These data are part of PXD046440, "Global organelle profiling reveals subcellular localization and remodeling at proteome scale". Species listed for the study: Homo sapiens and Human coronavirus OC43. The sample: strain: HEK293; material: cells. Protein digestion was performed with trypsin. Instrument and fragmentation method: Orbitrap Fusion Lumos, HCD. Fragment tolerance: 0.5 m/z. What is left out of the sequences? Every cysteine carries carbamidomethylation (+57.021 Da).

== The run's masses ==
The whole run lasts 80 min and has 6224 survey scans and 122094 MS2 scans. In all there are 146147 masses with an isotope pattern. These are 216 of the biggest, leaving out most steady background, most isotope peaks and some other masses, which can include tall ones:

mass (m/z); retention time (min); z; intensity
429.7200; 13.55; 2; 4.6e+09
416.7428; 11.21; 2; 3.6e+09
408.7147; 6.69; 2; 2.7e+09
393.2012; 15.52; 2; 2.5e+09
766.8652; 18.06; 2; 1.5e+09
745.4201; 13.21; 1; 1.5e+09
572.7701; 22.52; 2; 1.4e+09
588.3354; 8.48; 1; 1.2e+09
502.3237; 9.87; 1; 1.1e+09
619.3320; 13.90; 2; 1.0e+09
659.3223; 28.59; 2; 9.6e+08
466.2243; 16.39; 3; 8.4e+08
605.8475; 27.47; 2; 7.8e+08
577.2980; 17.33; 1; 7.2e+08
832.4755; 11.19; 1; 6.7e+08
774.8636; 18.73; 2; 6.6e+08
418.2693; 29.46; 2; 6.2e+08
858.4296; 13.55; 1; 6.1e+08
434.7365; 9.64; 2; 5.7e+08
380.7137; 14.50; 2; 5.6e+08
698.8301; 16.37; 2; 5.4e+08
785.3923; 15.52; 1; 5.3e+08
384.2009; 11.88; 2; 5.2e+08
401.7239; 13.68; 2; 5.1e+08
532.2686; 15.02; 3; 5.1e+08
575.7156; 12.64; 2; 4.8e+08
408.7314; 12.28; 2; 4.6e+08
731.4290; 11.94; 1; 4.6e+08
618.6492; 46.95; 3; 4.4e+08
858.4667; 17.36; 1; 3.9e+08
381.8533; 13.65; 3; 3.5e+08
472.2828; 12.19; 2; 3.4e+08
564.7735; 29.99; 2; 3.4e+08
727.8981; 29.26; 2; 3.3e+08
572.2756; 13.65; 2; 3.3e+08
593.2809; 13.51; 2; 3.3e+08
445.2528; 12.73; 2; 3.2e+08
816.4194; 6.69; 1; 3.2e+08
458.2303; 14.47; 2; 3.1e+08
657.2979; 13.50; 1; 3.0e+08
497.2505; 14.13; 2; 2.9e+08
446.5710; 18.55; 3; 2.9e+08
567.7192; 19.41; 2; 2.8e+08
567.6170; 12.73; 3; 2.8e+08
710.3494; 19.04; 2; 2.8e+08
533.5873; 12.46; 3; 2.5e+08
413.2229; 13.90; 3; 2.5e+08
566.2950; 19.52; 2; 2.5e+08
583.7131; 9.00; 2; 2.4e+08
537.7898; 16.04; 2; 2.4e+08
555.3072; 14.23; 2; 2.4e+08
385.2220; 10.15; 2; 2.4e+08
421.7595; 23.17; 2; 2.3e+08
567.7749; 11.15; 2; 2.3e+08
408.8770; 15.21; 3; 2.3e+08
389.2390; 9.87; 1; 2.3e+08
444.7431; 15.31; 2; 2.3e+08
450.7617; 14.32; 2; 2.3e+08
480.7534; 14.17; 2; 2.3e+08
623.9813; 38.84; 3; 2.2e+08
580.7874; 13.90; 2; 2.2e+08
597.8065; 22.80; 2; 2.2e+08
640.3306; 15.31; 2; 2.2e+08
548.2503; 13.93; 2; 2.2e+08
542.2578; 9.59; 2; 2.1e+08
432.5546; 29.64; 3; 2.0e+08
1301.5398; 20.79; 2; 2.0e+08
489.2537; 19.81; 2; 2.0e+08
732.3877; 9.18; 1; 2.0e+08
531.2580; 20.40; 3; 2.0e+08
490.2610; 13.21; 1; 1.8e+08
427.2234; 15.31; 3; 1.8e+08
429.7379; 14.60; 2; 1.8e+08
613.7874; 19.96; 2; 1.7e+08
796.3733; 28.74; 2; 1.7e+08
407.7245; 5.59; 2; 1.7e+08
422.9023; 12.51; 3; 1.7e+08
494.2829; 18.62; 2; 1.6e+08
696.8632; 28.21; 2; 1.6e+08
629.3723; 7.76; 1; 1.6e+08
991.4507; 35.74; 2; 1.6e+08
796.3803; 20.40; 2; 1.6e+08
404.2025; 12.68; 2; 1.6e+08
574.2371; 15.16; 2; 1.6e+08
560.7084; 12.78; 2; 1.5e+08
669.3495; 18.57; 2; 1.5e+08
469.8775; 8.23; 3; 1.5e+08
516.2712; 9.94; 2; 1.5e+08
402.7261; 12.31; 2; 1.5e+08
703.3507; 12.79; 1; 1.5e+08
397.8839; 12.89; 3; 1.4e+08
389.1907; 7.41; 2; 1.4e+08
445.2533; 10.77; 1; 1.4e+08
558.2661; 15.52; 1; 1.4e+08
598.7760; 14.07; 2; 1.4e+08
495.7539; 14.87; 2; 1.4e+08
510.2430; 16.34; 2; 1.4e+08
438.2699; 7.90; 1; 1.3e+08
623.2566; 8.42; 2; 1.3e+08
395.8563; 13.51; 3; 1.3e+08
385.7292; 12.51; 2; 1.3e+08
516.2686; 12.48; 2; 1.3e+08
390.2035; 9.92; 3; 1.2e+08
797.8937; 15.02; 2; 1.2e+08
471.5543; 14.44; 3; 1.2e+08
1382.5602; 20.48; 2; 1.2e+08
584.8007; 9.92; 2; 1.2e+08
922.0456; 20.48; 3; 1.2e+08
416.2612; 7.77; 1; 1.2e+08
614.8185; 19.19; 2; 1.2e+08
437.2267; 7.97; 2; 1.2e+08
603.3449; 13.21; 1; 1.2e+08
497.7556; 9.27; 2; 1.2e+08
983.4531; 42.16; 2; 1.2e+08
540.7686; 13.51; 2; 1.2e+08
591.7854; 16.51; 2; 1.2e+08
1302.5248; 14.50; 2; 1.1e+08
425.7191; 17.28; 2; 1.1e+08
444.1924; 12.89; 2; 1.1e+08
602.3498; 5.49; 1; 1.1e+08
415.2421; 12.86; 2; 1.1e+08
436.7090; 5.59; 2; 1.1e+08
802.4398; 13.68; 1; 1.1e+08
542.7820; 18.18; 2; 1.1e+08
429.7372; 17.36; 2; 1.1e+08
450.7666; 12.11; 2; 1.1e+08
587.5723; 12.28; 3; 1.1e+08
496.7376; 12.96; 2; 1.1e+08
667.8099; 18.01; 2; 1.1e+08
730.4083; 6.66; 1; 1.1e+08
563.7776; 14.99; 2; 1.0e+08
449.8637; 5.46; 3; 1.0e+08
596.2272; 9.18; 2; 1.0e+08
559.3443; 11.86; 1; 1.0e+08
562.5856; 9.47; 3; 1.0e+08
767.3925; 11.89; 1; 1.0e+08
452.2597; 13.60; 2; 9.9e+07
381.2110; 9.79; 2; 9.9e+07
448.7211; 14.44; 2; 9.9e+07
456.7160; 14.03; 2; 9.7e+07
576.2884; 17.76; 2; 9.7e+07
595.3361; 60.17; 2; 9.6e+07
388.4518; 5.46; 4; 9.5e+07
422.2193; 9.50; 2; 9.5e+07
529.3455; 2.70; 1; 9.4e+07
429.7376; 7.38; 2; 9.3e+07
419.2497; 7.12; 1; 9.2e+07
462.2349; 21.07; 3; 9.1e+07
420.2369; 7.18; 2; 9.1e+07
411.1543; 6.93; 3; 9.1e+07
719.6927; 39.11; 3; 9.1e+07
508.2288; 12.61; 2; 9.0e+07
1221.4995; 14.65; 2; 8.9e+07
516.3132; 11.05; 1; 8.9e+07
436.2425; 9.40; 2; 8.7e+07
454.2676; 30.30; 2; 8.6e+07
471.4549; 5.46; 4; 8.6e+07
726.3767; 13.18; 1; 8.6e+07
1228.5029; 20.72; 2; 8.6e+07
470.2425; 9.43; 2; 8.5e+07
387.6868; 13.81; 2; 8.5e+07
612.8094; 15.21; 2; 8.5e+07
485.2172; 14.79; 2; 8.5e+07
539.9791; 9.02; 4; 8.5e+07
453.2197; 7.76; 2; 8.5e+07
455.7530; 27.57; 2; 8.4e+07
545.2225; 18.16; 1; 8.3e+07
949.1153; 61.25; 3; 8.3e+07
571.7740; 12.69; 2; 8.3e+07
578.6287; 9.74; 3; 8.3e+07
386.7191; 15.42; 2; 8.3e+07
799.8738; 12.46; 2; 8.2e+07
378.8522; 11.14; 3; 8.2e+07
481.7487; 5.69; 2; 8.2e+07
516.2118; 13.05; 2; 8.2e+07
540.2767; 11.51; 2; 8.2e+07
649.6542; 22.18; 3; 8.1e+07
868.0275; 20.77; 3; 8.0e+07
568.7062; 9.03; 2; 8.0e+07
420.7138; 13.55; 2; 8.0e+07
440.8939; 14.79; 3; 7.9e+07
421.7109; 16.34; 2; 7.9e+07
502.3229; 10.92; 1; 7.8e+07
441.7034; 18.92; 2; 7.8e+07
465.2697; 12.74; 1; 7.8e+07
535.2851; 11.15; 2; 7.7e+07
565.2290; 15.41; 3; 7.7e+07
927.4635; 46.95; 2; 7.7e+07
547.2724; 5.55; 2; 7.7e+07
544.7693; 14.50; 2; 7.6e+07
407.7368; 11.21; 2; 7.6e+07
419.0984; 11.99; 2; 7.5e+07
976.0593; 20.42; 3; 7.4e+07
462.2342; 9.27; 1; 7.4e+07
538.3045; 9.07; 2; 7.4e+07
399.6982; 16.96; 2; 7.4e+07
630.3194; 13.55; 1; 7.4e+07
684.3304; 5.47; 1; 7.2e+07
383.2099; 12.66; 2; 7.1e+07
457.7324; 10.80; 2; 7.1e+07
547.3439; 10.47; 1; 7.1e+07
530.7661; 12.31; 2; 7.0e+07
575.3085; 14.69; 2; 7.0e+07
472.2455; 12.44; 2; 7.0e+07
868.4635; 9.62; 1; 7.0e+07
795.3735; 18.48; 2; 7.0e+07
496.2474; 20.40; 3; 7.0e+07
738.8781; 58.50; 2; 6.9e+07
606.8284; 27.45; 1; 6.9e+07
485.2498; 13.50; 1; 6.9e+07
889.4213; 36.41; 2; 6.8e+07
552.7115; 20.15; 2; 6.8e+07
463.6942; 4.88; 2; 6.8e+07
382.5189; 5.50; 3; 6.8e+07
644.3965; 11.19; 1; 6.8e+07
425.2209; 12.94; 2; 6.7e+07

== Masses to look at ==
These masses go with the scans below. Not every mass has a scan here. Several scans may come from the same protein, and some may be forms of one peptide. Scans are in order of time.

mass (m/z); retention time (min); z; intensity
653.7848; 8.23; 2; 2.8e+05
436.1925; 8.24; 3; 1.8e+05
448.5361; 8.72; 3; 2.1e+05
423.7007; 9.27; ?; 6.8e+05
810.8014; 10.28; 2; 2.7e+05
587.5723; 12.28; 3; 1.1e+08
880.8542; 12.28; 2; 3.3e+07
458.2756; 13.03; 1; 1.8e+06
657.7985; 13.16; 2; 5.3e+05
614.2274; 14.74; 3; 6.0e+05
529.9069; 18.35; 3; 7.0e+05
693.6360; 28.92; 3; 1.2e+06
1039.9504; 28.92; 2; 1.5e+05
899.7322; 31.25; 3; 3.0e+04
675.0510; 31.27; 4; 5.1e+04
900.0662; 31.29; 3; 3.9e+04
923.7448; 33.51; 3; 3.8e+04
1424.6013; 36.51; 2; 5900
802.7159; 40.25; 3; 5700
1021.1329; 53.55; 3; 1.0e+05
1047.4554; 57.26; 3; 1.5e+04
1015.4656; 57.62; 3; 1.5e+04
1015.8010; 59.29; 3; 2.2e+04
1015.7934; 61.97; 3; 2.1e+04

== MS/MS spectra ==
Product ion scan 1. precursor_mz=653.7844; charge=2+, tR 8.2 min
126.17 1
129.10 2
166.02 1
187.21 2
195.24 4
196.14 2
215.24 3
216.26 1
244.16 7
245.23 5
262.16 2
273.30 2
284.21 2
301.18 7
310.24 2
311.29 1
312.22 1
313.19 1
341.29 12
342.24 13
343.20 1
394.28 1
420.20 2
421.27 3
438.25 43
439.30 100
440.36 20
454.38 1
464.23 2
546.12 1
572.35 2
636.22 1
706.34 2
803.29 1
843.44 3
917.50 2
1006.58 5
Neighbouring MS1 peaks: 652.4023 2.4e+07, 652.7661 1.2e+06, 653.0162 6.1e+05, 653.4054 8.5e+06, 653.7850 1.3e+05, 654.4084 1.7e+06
Peptide call: YHYHCGVQDK - highly likely
Marked peaks: {"y2-H2O": 244.16, "y2": 262.16, "a2": 273.30, "b2": 301.18, "y7": 843.44, "b7": 917.50, "y8": 1006.58}

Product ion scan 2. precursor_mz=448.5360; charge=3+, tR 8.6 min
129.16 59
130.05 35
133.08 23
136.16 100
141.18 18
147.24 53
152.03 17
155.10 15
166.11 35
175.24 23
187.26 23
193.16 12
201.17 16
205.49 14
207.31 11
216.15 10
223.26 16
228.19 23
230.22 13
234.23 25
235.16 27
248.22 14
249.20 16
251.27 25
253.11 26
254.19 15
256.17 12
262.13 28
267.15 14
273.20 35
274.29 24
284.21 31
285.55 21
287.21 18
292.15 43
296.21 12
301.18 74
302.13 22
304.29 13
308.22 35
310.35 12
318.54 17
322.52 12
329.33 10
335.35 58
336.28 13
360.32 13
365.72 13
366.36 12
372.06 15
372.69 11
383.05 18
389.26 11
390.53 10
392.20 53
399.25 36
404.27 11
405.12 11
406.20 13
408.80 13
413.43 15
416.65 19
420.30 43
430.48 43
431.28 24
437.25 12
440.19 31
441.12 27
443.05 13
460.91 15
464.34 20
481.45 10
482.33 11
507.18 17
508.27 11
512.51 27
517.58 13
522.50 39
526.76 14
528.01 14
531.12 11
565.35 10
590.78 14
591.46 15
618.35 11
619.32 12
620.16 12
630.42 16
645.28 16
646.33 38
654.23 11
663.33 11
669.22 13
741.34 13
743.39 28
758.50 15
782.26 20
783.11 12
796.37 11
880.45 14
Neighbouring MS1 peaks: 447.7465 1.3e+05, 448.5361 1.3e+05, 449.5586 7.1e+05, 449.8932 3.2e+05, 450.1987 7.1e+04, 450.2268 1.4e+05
Peptide call: YHYHCALHDK - almost certain
Marked peaks: {"y1-H2O": 129.16, "Imm-Y": 136.16, "y1": 147.24, "y2": 262.13, "a2": 273.20, "y5^2": 292.15, "b2": 301.18, "y3": 399.25, "y8^2": 522.50, "y6": 743.39, "y7": 880.45}

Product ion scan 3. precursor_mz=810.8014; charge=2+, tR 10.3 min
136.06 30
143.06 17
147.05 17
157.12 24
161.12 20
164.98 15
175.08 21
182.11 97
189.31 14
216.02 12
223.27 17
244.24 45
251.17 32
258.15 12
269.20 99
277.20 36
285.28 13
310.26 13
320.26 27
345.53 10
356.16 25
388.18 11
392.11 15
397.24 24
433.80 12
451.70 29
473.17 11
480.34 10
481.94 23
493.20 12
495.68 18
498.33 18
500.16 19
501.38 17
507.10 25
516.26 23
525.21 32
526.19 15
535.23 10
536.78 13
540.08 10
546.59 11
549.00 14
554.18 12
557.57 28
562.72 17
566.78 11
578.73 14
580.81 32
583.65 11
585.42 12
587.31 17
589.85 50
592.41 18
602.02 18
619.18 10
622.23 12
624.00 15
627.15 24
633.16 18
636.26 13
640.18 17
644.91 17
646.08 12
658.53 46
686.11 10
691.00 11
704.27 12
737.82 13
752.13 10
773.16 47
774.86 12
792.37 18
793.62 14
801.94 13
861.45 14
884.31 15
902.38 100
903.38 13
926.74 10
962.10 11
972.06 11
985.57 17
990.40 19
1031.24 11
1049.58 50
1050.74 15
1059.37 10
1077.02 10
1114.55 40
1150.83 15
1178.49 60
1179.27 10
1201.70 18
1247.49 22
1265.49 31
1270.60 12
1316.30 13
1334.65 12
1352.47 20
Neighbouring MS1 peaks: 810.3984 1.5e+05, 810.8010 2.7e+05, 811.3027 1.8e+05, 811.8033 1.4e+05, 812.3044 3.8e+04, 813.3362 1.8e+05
Peptide call: STSSHGTDEM(ox)ESSSY - almost certain
Marked peaks: {"Imm-Y": 136.06, "a2": 161.12, "y1": 182.11, "y2-H2O": 251.17, "b3-H2O": 258.15, "y2": 269.20, "y3": 356.16, "b5": 500.16, "b10^2": 525.21, "b11^2": 589.85, "parent-H2O^2": 801.94, "b9-H2O": 884.31, "b9": 902.38, "b9+i": 903.38, "b11": 1178.49, "b12-H2O": 1247.49, "b12": 1265.49, "b13": 1352.47}

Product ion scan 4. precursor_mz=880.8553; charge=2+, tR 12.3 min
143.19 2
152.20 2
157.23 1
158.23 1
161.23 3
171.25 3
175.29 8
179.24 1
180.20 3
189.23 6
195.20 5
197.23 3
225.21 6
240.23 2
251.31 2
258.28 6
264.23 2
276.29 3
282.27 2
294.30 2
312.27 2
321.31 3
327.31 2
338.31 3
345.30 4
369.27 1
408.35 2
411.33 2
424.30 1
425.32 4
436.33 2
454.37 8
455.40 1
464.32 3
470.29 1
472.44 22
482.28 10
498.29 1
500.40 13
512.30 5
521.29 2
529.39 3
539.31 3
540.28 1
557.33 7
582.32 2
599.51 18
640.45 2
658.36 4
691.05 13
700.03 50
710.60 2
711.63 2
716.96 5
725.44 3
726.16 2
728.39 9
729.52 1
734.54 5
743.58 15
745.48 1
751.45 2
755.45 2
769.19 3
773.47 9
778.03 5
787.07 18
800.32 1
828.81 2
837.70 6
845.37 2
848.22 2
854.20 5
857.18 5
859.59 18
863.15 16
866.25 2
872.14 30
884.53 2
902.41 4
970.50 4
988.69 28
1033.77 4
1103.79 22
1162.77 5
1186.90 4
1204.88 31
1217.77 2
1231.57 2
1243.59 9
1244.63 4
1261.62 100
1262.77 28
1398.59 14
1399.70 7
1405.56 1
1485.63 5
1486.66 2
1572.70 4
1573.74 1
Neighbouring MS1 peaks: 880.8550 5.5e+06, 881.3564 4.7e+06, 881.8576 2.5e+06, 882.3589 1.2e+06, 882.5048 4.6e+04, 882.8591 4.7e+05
Peptide call: STSSHGTDEMESSSYR - almost certain
Marked peaks: {"a2": 161.23, "b2-H2O": 171.25, "y1": 175.29, "b2": 189.23, "b3-H2O": 258.28, "b3": 276.29, "y2-NH3": 321.31, "y2": 338.31, "b4-H2O": 345.30, "y3": 425.32, "a5": 472.44, "b5-H2O": 482.28, "b5": 500.40, "y4": 512.30, "a6": 529.39, "b6-H2O": 539.31, "b6": 557.33, "y5": 599.51, "b7": 658.36, "y12-H2O^2": 691.05, "y12^2": 700.03, "y6": 728.39, "y6+i": 729.52, "y13^2": 743.58, "b8-H2O": 755.45, "b8": 773.47, "y14^2": 787.07, "y15^2": 837.70, "y7": 859.59, "parent-H2O^2": 872.14, "b9": 902.41, "y8-H2O": 970.50, "y8": 988.69, "y9": 1103.79, "b11": 1162.77, "y10": 1204.88, "b12-H2O": 1231.57, "y11-H2O": 1243.59, "y11": 1261.62, "y11+i": 1262.77, "y12": 1398.59, "y12+i": 1399.70, "y13": 1485.63, "y13+i": 1486.66, "y14": 1572.70, "y14+i": 1573.74}

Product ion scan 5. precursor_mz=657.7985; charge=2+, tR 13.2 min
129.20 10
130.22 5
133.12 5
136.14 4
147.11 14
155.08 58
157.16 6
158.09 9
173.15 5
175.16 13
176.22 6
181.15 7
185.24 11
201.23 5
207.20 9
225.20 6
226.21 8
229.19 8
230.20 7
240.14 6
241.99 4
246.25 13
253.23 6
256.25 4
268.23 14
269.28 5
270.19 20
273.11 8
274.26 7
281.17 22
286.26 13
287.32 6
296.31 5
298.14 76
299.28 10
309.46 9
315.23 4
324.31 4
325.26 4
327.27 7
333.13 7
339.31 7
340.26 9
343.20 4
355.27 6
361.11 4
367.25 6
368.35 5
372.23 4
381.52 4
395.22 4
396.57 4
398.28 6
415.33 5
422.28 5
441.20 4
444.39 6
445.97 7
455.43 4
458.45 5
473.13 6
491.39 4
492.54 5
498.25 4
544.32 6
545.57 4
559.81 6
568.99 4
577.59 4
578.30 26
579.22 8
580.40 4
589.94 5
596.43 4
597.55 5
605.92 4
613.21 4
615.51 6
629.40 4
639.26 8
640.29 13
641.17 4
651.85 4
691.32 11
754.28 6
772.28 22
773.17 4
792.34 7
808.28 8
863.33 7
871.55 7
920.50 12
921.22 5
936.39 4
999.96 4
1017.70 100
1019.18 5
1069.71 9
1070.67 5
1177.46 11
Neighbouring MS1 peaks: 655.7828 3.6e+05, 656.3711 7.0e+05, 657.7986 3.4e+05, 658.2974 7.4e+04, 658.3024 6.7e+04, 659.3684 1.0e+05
Peptide call: HCPGATIGCDVK - almost certain
Marked peaks: {"y1-H2O": 129.20, "y1": 147.11, "y2-NH3": 229.19, "y2": 246.25, "a2": 270.19, "b2": 298.14, "y3-H2O": 343.20, "a3": 367.25, "b3": 395.22, "y5": 578.30, "y5+i": 579.22, "y6": 691.32, "y7": 792.34, "y9": 920.50, "b9-H2O": 936.39, "y10": 1017.70, "y11": 1177.46}

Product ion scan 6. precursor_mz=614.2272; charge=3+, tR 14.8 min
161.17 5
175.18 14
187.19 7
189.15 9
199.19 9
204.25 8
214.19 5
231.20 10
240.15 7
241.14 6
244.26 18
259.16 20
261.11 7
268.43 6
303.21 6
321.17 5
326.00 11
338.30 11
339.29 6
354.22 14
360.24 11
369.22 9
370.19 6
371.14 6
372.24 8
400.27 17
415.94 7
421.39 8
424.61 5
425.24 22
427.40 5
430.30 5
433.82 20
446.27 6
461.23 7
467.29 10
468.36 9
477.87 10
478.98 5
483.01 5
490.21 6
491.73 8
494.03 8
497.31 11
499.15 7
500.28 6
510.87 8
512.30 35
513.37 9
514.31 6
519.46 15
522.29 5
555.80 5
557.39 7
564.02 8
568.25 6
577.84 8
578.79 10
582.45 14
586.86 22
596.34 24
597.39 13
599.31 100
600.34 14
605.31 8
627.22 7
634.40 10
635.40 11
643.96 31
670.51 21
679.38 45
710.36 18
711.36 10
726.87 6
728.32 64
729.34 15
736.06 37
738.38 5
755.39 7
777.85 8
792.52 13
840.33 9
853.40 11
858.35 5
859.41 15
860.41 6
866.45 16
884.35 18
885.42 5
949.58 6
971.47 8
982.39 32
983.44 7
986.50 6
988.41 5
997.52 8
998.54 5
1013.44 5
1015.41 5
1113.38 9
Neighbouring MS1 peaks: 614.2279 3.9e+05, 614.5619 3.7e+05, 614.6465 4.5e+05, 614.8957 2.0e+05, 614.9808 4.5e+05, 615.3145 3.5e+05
Peptide call: STS(ph)SHGTDEMESSSYR - about even or STSS(ph)HGTDEMESSSYR - less likely or STSSHGT(ph)DEMESSSYR - less likely
The peaks do not settle the modification site.
Marked peaks, taking the likeliest candidate: {"a2": 161.17, "y1": 175.18, "b2": 189.15, "y2": 338.30, "y3": 425.24, "b9^2": 491.73, "y4": 512.30, "y4+i": 513.37, "b10^2": 557.39, "y5": 599.31, "y5+i": 600.34, "y6": 728.32, "y6+i": 729.34, "b7": 738.38, "b8-H3PO4": 755.39, "y14-H3PO4^2": 777.85, "b8": 853.40, "y7": 859.41, "y7+i": 860.41, "b9-H3PO4": 884.35, "b9-H3PO4+i": 885.42, "b9": 982.39, "b9+i": 983.44, "y8": 988.41, "b10-H3PO4": 1015.41, "b10": 1113.38}

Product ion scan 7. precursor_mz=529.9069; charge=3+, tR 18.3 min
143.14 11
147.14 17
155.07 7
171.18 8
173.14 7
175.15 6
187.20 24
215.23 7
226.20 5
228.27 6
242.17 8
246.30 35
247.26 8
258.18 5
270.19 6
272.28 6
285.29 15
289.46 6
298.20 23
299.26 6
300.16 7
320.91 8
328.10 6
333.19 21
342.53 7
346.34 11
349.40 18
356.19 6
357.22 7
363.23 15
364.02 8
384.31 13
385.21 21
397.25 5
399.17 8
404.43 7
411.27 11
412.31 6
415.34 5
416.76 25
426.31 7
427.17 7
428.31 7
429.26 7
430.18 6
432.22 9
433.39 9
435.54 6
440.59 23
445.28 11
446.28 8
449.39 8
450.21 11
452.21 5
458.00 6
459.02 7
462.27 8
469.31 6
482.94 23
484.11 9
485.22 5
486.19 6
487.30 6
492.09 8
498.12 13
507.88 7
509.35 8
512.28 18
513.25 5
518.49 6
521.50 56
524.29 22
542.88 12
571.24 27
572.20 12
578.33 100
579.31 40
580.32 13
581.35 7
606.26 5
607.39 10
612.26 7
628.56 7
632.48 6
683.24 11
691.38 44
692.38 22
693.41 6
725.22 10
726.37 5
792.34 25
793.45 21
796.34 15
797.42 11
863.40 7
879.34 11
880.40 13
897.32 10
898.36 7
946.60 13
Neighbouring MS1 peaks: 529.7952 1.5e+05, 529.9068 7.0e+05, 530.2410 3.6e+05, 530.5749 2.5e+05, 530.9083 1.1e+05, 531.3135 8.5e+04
Against scan 5, this peptide measures about 273.12 Da heavier. The peaks in common include that scan's y1, y2, y5, y6 and y7. Moved by the same mass: that scan's b2 to 571.24 (b4 here).
Peptide call: LCHCPGATIGCDVK - almost certain
Marked peaks: {"y1": 147.14, "y2": 246.30, "y6^2": 346.34, "b6^2": 363.23, "b3": 411.27, "y8^2": 432.22, "b8^2": 449.39, "y10^2": 509.35, "y4": 521.50, "b4": 571.24, "b4+i": 572.20, "y5": 578.33, "y5+i": 579.31, "y6": 691.38, "y6+i": 692.38, "b6": 725.22, "b6+i": 726.37, "y7": 792.34, "b7": 796.34, "y8": 863.40, "b8-H2O": 879.34, "b8": 897.32, "b8+i": 898.36}

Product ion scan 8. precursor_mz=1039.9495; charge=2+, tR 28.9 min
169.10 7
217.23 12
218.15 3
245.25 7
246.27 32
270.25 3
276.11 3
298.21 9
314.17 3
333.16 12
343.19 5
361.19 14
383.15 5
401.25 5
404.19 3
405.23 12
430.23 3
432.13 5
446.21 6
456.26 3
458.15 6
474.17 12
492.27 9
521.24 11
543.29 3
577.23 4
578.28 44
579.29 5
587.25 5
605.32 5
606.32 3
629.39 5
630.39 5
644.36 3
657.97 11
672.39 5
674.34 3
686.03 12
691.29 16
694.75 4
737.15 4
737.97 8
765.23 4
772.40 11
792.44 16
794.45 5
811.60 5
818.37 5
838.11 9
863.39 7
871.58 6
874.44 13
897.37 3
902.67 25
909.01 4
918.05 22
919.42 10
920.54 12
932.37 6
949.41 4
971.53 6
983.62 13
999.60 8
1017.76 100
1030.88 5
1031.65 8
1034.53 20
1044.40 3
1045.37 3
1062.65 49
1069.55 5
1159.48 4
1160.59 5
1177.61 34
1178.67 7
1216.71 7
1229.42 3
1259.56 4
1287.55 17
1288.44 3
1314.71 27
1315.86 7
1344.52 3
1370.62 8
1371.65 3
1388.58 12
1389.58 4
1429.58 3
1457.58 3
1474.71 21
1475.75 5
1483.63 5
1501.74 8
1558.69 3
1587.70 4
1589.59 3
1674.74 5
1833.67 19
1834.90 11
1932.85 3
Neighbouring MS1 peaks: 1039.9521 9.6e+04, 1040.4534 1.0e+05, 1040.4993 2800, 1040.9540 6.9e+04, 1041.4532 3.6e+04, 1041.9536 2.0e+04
Against scan 7, the neutral mass is about 491.19 Da heavier. The peaks in common include that scan's y2, y4, y5, y6, y7 and y8. Shifted by that mass: scan 7's b4 to 1062.65 (b8 here), b7 to 1287.55 (b11 here), b8 to 1388.58 (b12 here).
Peptide call: LMCSLCHCPGATIGCDVK - almost certain
Marked peaks: {"a2": 217.23, "b2": 245.25, "y2": 246.27, "y3-H2O": 343.19, "y3": 361.19, "b3": 405.23, "b4-H2O": 474.17, "b4": 492.27, "y4": 521.24, "y5": 578.28, "y5+i": 579.29, "b5-H2O": 587.25, "b5": 605.32, "y12^2": 657.97, "y6-NH3": 674.34, "b12-H2O^2": 686.03, "y6": 691.29, "y13^2": 737.97, "b6": 765.23, "y7": 792.44, "y14^2": 794.45, "y15^2": 838.11, "y8": 863.39, "a7": 874.44, "y16^2": 918.05, "y9": 920.54, "y17^2": 983.62, "y10-H2O": 999.60, "y10": 1017.76, "a8": 1034.53, "b8-H2O": 1044.40, "b8": 1062.65, "b9": 1159.48, "y11-NH3": 1160.59, "y11": 1177.61, "y11+i": 1178.67, "a11": 1259.56, "b11": 1287.55, "b11+i": 1288.44, "y12": 1314.71, "y12+i": 1315.86, "b12-H2O": 1370.62, "b12-H2O+i": 1371.65, "b12": 1388.58, "b12+i": 1389.58, "y13-NH3": 1457.58, "y13": 1474.71, "y13+i": 1475.75, "b13-H2O": 1483.63, "b13": 1501.74, "b14": 1558.69, "y14": 1587.70, "y15": 1674.74, "b16": 1833.67, "b17": 1932.85}

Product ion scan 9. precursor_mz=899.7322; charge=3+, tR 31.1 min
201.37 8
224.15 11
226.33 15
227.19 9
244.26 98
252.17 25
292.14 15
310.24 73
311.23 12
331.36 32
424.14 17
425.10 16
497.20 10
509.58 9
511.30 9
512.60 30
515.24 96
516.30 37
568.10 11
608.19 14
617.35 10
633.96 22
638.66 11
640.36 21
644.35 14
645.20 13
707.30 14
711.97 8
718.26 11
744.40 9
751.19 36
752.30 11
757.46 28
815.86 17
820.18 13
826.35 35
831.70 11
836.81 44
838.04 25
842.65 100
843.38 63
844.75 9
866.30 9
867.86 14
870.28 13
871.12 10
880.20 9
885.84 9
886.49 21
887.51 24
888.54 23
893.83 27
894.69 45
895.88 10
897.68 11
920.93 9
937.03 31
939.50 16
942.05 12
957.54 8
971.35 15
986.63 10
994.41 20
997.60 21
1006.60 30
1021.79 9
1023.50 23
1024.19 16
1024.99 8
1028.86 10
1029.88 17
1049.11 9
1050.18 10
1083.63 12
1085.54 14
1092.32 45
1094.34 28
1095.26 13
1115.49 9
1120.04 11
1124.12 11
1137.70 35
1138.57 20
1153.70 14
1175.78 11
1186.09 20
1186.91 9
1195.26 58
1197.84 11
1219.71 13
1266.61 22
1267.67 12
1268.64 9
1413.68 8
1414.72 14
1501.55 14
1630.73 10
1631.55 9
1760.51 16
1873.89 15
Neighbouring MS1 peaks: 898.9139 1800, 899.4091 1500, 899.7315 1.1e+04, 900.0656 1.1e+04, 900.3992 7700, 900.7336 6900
Peptide call: TAHNSEADLEESFNEHELEPSSPK - almost certain
Marked peaks: {"y2": 244.26, "b3-H2O": 292.14, "b3": 310.24, "y3": 331.36, "b4": 424.14, "b5": 511.30, "y9^2": 512.60, "y5": 515.24, "y5+i": 516.30, "y11^2 or b12-H2O^2": 633.96, "b6": 640.36, "y6": 644.35, "y12^2 or b13-H2O^2": 707.30, "y13^2": 751.19, "y7": 757.46, "y14^2": 815.86, "b8": 826.35, "y22^3": 842.65, "y23^3": 866.30, "y15^2": 880.20, "y8": 886.49, "parent-H2O^3": 893.83, "b9": 939.50, "b17^2": 971.35, "y17^2": 994.41, "y9-NH3": 1006.60, "y9": 1023.50, "y18^2": 1029.88, "b19^2": 1092.32, "y19^2": 1094.34, "y20^2": 1137.70, "y11": 1266.61, "y11+i": 1267.67, "y12": 1413.68}

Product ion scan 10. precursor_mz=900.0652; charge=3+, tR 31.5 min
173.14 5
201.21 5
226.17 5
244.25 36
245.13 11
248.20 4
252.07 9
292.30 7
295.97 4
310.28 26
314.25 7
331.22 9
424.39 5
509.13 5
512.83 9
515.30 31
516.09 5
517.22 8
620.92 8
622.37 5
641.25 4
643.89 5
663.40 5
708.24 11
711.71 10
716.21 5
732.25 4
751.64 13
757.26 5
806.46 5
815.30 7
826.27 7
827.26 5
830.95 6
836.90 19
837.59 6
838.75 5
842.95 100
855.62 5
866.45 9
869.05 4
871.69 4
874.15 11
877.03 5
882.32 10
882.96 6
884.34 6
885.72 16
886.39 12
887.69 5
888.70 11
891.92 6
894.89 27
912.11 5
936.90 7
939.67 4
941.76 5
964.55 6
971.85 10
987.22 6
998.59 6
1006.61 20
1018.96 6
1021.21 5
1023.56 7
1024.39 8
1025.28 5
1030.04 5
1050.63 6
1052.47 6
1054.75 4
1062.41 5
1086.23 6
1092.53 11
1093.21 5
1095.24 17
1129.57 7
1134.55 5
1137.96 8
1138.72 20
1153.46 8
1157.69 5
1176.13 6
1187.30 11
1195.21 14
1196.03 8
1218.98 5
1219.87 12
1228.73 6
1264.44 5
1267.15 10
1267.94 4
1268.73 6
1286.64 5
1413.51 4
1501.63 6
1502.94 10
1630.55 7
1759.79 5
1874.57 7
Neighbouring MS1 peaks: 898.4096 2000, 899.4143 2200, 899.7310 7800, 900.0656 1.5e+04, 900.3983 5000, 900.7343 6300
Compared with scan 9, this peptide measures about 1.00 Da heavier. The peaks in common include that scan's y5, y8, y9, y13^2, y18^2, y20^2, y22^3 and y23^3.
Peptide call: TAHNSEADLEESFN(deam)EHELEPSSPK - about even
Marked peaks: {"b2": 173.14, "y2-H2O": 226.17, "y2": 244.25, "b3": 310.28, "y3-NH3": 314.25, "y3": 331.22, "b4": 424.39, "y5": 515.30, "b6-H2O": 622.37, "y12^2": 708.24, "y13^2": 751.64, "b8": 826.27, "y22-H2O^3": 836.90, "y22^3": 842.95, "y23^3": 866.45, "y8": 886.39, "y16^2": 936.90, "b17^2": 971.85, "y9-NH3": 1006.61, "y9": 1023.56, "y18^2": 1030.04, "b19^2": 1092.53, "y10-H2O": 1134.55, "y20^2": 1137.96, "y21^2": 1195.21, "b22-NH3^2": 1219.87, "y13": 1501.63, "y15": 1759.79}

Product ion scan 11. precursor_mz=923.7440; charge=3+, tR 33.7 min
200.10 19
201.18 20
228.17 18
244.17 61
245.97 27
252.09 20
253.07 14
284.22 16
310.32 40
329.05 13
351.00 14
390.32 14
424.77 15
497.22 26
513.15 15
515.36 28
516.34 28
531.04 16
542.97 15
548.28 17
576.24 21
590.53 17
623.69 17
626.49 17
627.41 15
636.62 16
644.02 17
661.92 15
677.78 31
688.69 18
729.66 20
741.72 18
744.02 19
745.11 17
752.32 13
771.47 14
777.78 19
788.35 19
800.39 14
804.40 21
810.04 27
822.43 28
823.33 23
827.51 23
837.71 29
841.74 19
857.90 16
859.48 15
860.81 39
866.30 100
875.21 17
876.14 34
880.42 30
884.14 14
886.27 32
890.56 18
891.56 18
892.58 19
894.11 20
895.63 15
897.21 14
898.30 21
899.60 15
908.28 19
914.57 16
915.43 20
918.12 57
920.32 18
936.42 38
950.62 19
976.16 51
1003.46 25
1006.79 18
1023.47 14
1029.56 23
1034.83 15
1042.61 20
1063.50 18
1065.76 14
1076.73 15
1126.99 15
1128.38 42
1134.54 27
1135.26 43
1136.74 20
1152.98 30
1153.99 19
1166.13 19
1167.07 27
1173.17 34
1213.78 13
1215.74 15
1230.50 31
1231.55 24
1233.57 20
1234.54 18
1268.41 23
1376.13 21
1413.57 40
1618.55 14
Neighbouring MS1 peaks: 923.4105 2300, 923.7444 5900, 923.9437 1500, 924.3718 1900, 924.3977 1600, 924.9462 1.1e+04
Peptide call: TAHN(deam)SEAADLEESFNEHELEPSSPK - highly likely
Marked peaks: {"y2": 244.17, "b3": 310.32, "y5": 515.36, "b12-H2O^2 or y6-H2O": 626.49, "b14^2": 752.32, "y8": 886.27, "b9": 898.30, "parent-H2O^3": 918.12, "y16^2": 936.42, "y9": 1023.47, "y18^2": 1029.56, "b19^2": 1063.50, "b20^2": 1128.38, "y10-H2O": 1134.54, "y21^2": 1173.17, "y22^2": 1230.50, "y12": 1413.57}

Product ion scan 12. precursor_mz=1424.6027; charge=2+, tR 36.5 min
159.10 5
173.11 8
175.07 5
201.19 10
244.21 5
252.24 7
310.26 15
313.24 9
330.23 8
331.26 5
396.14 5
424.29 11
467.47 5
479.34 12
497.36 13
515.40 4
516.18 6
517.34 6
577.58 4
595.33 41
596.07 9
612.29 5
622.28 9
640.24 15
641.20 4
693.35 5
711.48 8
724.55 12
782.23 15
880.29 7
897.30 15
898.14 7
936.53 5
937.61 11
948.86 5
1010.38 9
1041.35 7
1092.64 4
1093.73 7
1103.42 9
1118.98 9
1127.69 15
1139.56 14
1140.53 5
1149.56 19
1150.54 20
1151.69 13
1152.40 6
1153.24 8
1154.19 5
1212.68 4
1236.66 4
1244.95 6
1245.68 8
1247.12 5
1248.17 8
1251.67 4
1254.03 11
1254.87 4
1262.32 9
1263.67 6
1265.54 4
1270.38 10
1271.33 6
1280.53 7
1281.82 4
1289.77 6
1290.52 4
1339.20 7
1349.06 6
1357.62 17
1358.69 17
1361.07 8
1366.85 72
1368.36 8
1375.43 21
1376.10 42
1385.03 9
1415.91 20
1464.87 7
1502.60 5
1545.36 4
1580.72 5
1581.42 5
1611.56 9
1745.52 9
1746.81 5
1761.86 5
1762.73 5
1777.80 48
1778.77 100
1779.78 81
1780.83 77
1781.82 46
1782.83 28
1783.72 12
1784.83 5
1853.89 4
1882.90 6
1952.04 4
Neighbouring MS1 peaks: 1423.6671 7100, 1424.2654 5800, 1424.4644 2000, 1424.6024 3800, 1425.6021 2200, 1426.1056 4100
Against scan 11, this peptide measures about 78.98 Da heavier. Shared peaks include scan 11's b3 and y2. Shifted by that mass, divided by the ion's charge: scan 11's y22^2 to 1270.38.
Peptide call: TAHNSEAADLEESFNEHELEPSS(ph)PK - more likely than not or TAHNSEAADLEESFNEHELEPS(ph)SPK - less likely
The peaks do not settle the modification site.
Marked peaks, taking the likeliest candidate: {"b2": 173.11, "y2": 244.21, "b3": 310.26, "y3-H3PO4": 313.24, "a4": 396.14, "b4": 424.29, "y5-H3PO4": 497.36, "y5": 595.33, "a6": 612.29, "b6-H2O": 622.28, "b6": 640.24, "b6+i": 641.20, "b7-H2O": 693.35, "b7": 711.48, "y6": 724.55, "b8": 782.23, "b9-NH3": 880.29, "b9": 897.30, "b9+i": 898.14, "b10": 1010.38, "y9": 1103.42, "b20^2": 1127.69, "b11": 1139.56, "b11+i": 1140.53, "b12-NH3": 1251.67, "b23-H3PO4^2": 1254.03, "y22^2": 1270.38, "y23-H3PO4^2": 1289.77, "parent-H3PO4^2": 1376.10, "parent-H2O^2": 1415.91, "b14": 1502.60, "y13": 1580.72, "y16-H3PO4": 1853.89, "b17": 1882.90, "y16": 1952.04}

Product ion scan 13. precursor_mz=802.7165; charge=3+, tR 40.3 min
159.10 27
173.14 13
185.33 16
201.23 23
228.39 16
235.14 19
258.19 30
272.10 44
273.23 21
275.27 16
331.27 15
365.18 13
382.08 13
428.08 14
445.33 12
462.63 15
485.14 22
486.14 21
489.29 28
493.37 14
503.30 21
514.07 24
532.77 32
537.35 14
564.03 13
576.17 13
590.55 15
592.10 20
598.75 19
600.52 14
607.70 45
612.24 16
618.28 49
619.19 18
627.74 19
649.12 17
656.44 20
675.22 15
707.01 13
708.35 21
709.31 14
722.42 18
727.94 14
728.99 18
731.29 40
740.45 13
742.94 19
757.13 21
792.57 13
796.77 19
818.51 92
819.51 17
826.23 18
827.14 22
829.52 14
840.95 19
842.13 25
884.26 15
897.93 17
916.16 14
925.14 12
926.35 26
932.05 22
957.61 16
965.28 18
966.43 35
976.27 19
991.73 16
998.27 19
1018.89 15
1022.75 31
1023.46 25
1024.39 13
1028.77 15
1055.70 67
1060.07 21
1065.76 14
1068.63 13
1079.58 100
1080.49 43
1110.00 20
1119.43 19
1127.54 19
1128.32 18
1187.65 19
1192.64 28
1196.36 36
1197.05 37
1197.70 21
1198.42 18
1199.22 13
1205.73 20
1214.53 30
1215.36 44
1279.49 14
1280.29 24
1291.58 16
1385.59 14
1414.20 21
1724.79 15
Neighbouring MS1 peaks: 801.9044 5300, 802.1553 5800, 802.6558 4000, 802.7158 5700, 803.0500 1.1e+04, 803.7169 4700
Peptide call: SALVSSHSDNESLGGFSIEDVQK - almost certain
Marked peaks: {"b2": 159.10, "y2-NH3": 258.19, "b3": 272.10, "y2": 275.27, "y4": 489.29, "b12-H2O^2": 598.75, "b12^2": 607.70, "y5": 618.28, "y5+i": 619.19, "y6": 731.29, "parent-H2O^3": 796.77, "y7": 818.51, "b17-H2O^2": 829.52, "y10": 1079.58, "y10+i": 1080.49, "b11": 1127.54, "y11": 1192.64, "b12": 1214.53, "y16": 1724.79}

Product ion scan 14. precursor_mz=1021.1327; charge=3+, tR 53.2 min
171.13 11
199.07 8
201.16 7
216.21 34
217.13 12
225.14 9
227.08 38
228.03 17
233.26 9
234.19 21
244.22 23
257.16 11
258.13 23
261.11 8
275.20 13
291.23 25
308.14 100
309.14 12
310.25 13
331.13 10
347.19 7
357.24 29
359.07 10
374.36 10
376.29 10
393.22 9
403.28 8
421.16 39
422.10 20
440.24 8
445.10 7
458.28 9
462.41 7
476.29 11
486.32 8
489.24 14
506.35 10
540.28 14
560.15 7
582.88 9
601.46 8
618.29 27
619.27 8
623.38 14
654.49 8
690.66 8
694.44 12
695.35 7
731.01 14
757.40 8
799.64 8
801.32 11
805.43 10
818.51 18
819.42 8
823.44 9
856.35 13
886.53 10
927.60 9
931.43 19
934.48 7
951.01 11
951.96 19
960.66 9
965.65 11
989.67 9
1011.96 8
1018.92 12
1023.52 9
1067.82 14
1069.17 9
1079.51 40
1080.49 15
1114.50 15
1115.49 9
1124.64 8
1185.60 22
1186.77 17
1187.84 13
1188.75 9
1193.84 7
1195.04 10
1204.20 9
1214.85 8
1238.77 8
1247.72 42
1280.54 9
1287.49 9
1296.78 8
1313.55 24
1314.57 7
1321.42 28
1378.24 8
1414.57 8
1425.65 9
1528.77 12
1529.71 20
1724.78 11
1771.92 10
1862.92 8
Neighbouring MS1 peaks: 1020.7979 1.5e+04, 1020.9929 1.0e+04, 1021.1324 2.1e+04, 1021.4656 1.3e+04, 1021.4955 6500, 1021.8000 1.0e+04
Peptide call: CM(ox)LFSSALVSSHSDNESLGGFSIEDVQK at M+1 - less likely or CM(ox)LFSSALVSSHSDN(deam)ESLGGFSIEDVQK - less likely
A deamidated peptide is hard to tell from a heavier isotope of the unmodified one.
Marked peaks, taking the likeliest candidate: {"y2-H2O": 257.16, "y2-NH3": 258.13, "y2": 275.20, "b2": 308.14, "y3-NH3": 357.24, "y3": 374.36, "a3": 393.22, "b3-H2O": 403.28, "b3": 421.16, "y4": 489.24, "a4 or y10^2": 540.28, "y5": 618.29, "y5+i": 619.27, "y7": 818.51, "y17^2": 931.43, "y10": 1079.51, "y10+i": 1080.49, "y21^2": 1124.64, "y16": 1724.78}

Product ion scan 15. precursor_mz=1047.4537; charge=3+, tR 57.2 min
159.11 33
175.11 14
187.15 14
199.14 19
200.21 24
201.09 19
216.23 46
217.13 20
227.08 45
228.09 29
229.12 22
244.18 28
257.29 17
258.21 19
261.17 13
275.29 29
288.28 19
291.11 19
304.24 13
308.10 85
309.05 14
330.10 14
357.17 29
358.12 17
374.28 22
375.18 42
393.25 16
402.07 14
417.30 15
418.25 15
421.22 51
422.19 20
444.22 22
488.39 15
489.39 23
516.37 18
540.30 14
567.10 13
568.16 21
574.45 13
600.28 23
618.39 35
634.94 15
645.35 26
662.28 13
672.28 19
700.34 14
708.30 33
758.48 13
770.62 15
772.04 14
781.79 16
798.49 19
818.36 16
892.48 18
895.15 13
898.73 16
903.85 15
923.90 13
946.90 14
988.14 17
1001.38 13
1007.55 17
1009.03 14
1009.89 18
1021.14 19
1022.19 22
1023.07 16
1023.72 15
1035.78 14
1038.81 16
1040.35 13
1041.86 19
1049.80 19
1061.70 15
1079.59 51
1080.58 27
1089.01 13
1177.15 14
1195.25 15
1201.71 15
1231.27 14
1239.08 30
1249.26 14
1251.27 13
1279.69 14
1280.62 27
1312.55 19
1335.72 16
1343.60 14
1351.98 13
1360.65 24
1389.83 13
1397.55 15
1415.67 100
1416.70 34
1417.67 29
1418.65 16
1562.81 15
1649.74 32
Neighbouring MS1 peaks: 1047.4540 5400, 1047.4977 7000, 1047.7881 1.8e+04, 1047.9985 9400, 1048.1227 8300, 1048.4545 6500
Peptide call: CM(ox)LFSSALVS(ph)SHSDNESLGGFSIEDVQK - less likely or CM(ox)LFSS(ph)ALVSSHSDNESLGGFSIEDVQK - less likely or CM(ox)LFSSALVSS(ph)HSDNESLGGFSIEDVQK - less likely or CM(ox)LFS(ph)SALVSSHSDNESLGGFSIEDVQK - less likely
The peaks do not settle the modification site.
Marked peaks, taking the likeliest candidate: {"y2-NH3": 258.21, "y2": 275.29, "b2": 308.10, "y3": 374.28, "a3": 393.25, "b3": 421.22, "b3+i": 422.19, "y4": 489.39, "a4 or y10^2": 540.30, "y5": 618.39, "b9-H2O": 1007.55, "parent-H2O^3": 1041.86, "y10": 1079.59, "y10+i": 1080.58, "y12": 1279.69, "y25^2": 1360.65}

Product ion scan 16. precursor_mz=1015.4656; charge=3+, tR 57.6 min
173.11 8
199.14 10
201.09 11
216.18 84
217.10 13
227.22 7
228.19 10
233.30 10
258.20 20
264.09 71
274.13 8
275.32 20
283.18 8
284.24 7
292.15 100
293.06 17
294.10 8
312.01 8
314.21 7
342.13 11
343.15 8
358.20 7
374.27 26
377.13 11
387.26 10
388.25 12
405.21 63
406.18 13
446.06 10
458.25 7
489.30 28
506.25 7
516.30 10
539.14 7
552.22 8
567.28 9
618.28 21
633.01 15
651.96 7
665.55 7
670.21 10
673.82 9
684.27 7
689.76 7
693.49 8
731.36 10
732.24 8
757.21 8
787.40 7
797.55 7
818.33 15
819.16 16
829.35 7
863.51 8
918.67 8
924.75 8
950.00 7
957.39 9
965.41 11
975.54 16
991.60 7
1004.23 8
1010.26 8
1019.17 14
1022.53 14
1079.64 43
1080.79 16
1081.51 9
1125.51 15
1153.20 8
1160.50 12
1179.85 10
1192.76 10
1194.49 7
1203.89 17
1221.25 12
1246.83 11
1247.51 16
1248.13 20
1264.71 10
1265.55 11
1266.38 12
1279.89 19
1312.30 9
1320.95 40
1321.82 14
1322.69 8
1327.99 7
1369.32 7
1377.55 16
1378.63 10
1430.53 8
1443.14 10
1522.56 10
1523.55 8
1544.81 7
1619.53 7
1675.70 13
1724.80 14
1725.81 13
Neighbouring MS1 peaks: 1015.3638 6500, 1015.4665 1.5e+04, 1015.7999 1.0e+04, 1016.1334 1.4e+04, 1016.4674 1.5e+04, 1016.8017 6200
Relative to scan 13, the neutral mass is about 638.25 Da heavier. The peaks in common include that scan's y2, y4, y5, y6, y7, y10, y11 and y16. Moved by the same mass: scan 13's b2 to 797.55 (b7 here).
Peptide call: CMLFSSALVSSHSDNESLGGFSIEDVQK - almost certain
Marked peaks: {"y2-NH3": 258.20, "a2": 264.09, "b2-H2O": 274.13, "y2": 275.32, "b2": 292.15, "y3": 374.27, "a3": 377.13, "b3-H2O": 387.26, "b3": 405.21, "b3+i": 406.18, "y4": 489.30, "b4": 552.22, "y5": 618.28, "y6": 731.36, "b7": 797.55, "y7": 818.33, "b15^2": 819.16, "y8": 965.41, "b9-H2O": 991.60, "y9": 1022.53, "y10": 1079.64, "y10+i": 1080.79, "y22^2": 1160.50, "y11": 1192.76, "y23^2": 1203.89, "y24^2": 1247.51, "y12": 1279.89, "y25^2": 1320.95, "y26^2": 1377.55, "y27^2": 1443.14, "b14 or y14": 1522.56, "y16": 1724.80, "y16+i": 1725.81}

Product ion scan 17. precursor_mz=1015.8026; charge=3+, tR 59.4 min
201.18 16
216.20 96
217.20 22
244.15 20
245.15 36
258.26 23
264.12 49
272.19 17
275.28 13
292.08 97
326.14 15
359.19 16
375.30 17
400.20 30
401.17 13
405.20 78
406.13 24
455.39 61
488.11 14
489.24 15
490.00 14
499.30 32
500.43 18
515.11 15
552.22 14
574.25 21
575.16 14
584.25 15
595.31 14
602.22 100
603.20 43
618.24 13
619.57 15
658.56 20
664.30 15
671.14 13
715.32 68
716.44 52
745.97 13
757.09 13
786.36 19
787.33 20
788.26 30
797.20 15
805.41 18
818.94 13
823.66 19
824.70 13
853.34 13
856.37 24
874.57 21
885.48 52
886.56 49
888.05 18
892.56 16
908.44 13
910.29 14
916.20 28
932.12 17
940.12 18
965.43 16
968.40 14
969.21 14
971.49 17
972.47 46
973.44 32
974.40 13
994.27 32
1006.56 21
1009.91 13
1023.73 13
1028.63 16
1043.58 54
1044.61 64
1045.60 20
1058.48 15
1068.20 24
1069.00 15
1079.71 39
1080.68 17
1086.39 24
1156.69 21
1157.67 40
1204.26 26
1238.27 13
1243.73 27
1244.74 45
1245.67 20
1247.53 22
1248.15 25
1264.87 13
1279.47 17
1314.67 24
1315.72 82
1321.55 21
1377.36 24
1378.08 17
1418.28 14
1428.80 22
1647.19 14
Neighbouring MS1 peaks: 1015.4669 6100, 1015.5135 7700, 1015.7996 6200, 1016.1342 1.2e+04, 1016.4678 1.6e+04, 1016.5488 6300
Peptide call: CMLFSSALVSSHSDN(deam)ESLGGFSIEDVQK - less likely or CMLFSSALVSSHSDNESLGGFSIEDVQ(deam)K - less likely or CMLFSSALVSSHSDNESLGGFSIEDVQK at M+1 - less likely
Marked peaks, taking the likeliest candidate: {"y4^2": 245.15, "y2-NH3": 258.26, "a2": 264.12, "y2": 275.28, "b2": 292.08, "b3": 405.20, "b3+i": 406.13, "y4": 489.24, "b4": 552.22, "y5": 618.24, "b7 or y23-H2O^3": 797.20, "b8": 910.29, "y17^2": 932.12, "y8": 965.43, "y10": 1079.71, "y10+i": 1080.68, "y23^2": 1204.26, "y24^2": 1247.53, "b24^2 or y12": 1279.47, "y25^2": 1321.55}

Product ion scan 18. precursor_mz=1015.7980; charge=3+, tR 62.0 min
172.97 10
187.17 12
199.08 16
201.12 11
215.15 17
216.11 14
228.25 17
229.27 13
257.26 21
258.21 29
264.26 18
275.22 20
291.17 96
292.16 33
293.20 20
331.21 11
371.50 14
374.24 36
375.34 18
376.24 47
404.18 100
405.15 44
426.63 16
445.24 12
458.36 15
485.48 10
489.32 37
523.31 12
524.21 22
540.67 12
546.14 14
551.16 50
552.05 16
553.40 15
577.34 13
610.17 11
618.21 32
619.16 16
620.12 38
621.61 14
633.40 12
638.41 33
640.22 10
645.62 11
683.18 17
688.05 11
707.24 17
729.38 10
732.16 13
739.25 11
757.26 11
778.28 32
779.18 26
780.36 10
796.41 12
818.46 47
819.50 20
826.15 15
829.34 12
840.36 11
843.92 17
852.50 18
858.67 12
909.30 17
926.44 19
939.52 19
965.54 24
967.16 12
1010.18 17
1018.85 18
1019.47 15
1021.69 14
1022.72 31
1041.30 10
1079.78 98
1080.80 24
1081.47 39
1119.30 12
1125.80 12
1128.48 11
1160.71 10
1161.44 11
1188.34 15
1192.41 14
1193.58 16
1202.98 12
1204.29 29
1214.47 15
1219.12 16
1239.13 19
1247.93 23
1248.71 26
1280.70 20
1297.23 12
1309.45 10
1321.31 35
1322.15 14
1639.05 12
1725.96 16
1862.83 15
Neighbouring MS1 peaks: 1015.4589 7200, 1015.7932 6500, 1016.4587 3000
Against scan 16, this peptide measures about 1.00 Da heavier. Shared peaks include scan 16's y7, y8, y9, y10, y22^2, y23^2, y24^2 and y25^2.
Peptide call: CMLFSSALVSSHSDN(deam)ESLGGFSIEDVQK - more likely than not
Marked peaks: {"y2-NH3": 258.21, "y2": 275.22, "y3": 374.24, "y4": 489.32, "y5": 618.21, "y5+i": 619.16, "y7": 818.46, "y8": 965.54, "y9": 1022.72, "b20^2": 1041.30, "y10": 1079.78, "y10+i": 1080.80, "y22^2": 1160.71, "y23^2": 1204.29, "b23^2": 1214.47, "y24^2": 1247.93, "y25^2": 1321.31, "y16": 1725.96, "y17": 1862.83}

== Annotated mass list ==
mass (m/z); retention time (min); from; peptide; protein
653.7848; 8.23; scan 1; YHYHCGVQDK; PHF6
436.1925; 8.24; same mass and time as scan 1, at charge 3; YHYHCGVQDK; PHF6
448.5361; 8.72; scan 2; YHYHCALHDK; PHF6
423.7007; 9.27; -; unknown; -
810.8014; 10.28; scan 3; STSSHGTDEM(ox)ESSSY; PHF6
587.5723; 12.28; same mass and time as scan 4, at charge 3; STSSHGTDEMESSSYR; PHF6
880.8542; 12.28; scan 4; STSSHGTDEMESSSYR; PHF6
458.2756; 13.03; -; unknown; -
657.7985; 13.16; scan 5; HCPGATIGCDVK; PHF6
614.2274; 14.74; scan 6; STS(ph)SHGTDEMESSSYR (site uncertain); PHF6
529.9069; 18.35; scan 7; LCHCPGATIGCDVK; PHF6
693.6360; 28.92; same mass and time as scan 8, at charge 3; LMCSLCHCPGATIGCDVK; PHF6
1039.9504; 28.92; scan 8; LMCSLCHCPGATIGCDVK; PHF6
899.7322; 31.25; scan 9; TAHNSEADLEESFNEHELEPSSPK; PHF6
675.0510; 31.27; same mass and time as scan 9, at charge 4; TAHNSEADLEESFNEHELEPSSPK; PHF6
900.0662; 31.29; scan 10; TAHNSEADLEESFN(deam)EHELEPSSPK (uncertain); PHF6, if the peptide is right
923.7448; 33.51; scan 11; TAHN(deam)SEAADLEESFNEHELEPSSPK; a variant or close relative of PHF6
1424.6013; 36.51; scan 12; TAHNSEAADLEESFNEHELEPSS(ph)PK (site uncertain); a variant or close relative of PHF6
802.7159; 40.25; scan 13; SALVSSHSDNESLGGFSIEDVQK; PHF6
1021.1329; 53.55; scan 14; CM(ox)LFSSALVSSHSDNESLGGFSIEDVQK at M+1 (only a guess); PHF6, if the peptide is right
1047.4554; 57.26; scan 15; CM(ox)LFSSALVS(ph)SHSDNESLGGFSIEDVQK (only a guess); PHF6, if the peptide is right
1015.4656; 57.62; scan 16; CMLFSSALVSSHSDNESLGGFSIEDVQK; PHF6
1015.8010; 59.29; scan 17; CMLFSSALVSSHSDN(deam)ESLGGFSIEDVQK (modification uncertain); PHF6
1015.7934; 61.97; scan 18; CMLFSSALVSSHSDN(deam)ESLGGFSIEDVQK (uncertain); PHF6, if the peptide is right

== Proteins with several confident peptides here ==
- Scans 1, 2, 3, 4, 5, 6, 7, 8, 9, 11, 12, 13, 16 and 17: 11 peptides of PHD finger protein 6 (PHF6, Q8IWS0) or of its close relatives. Scans 10, 14, 15 and 18 may belong here too.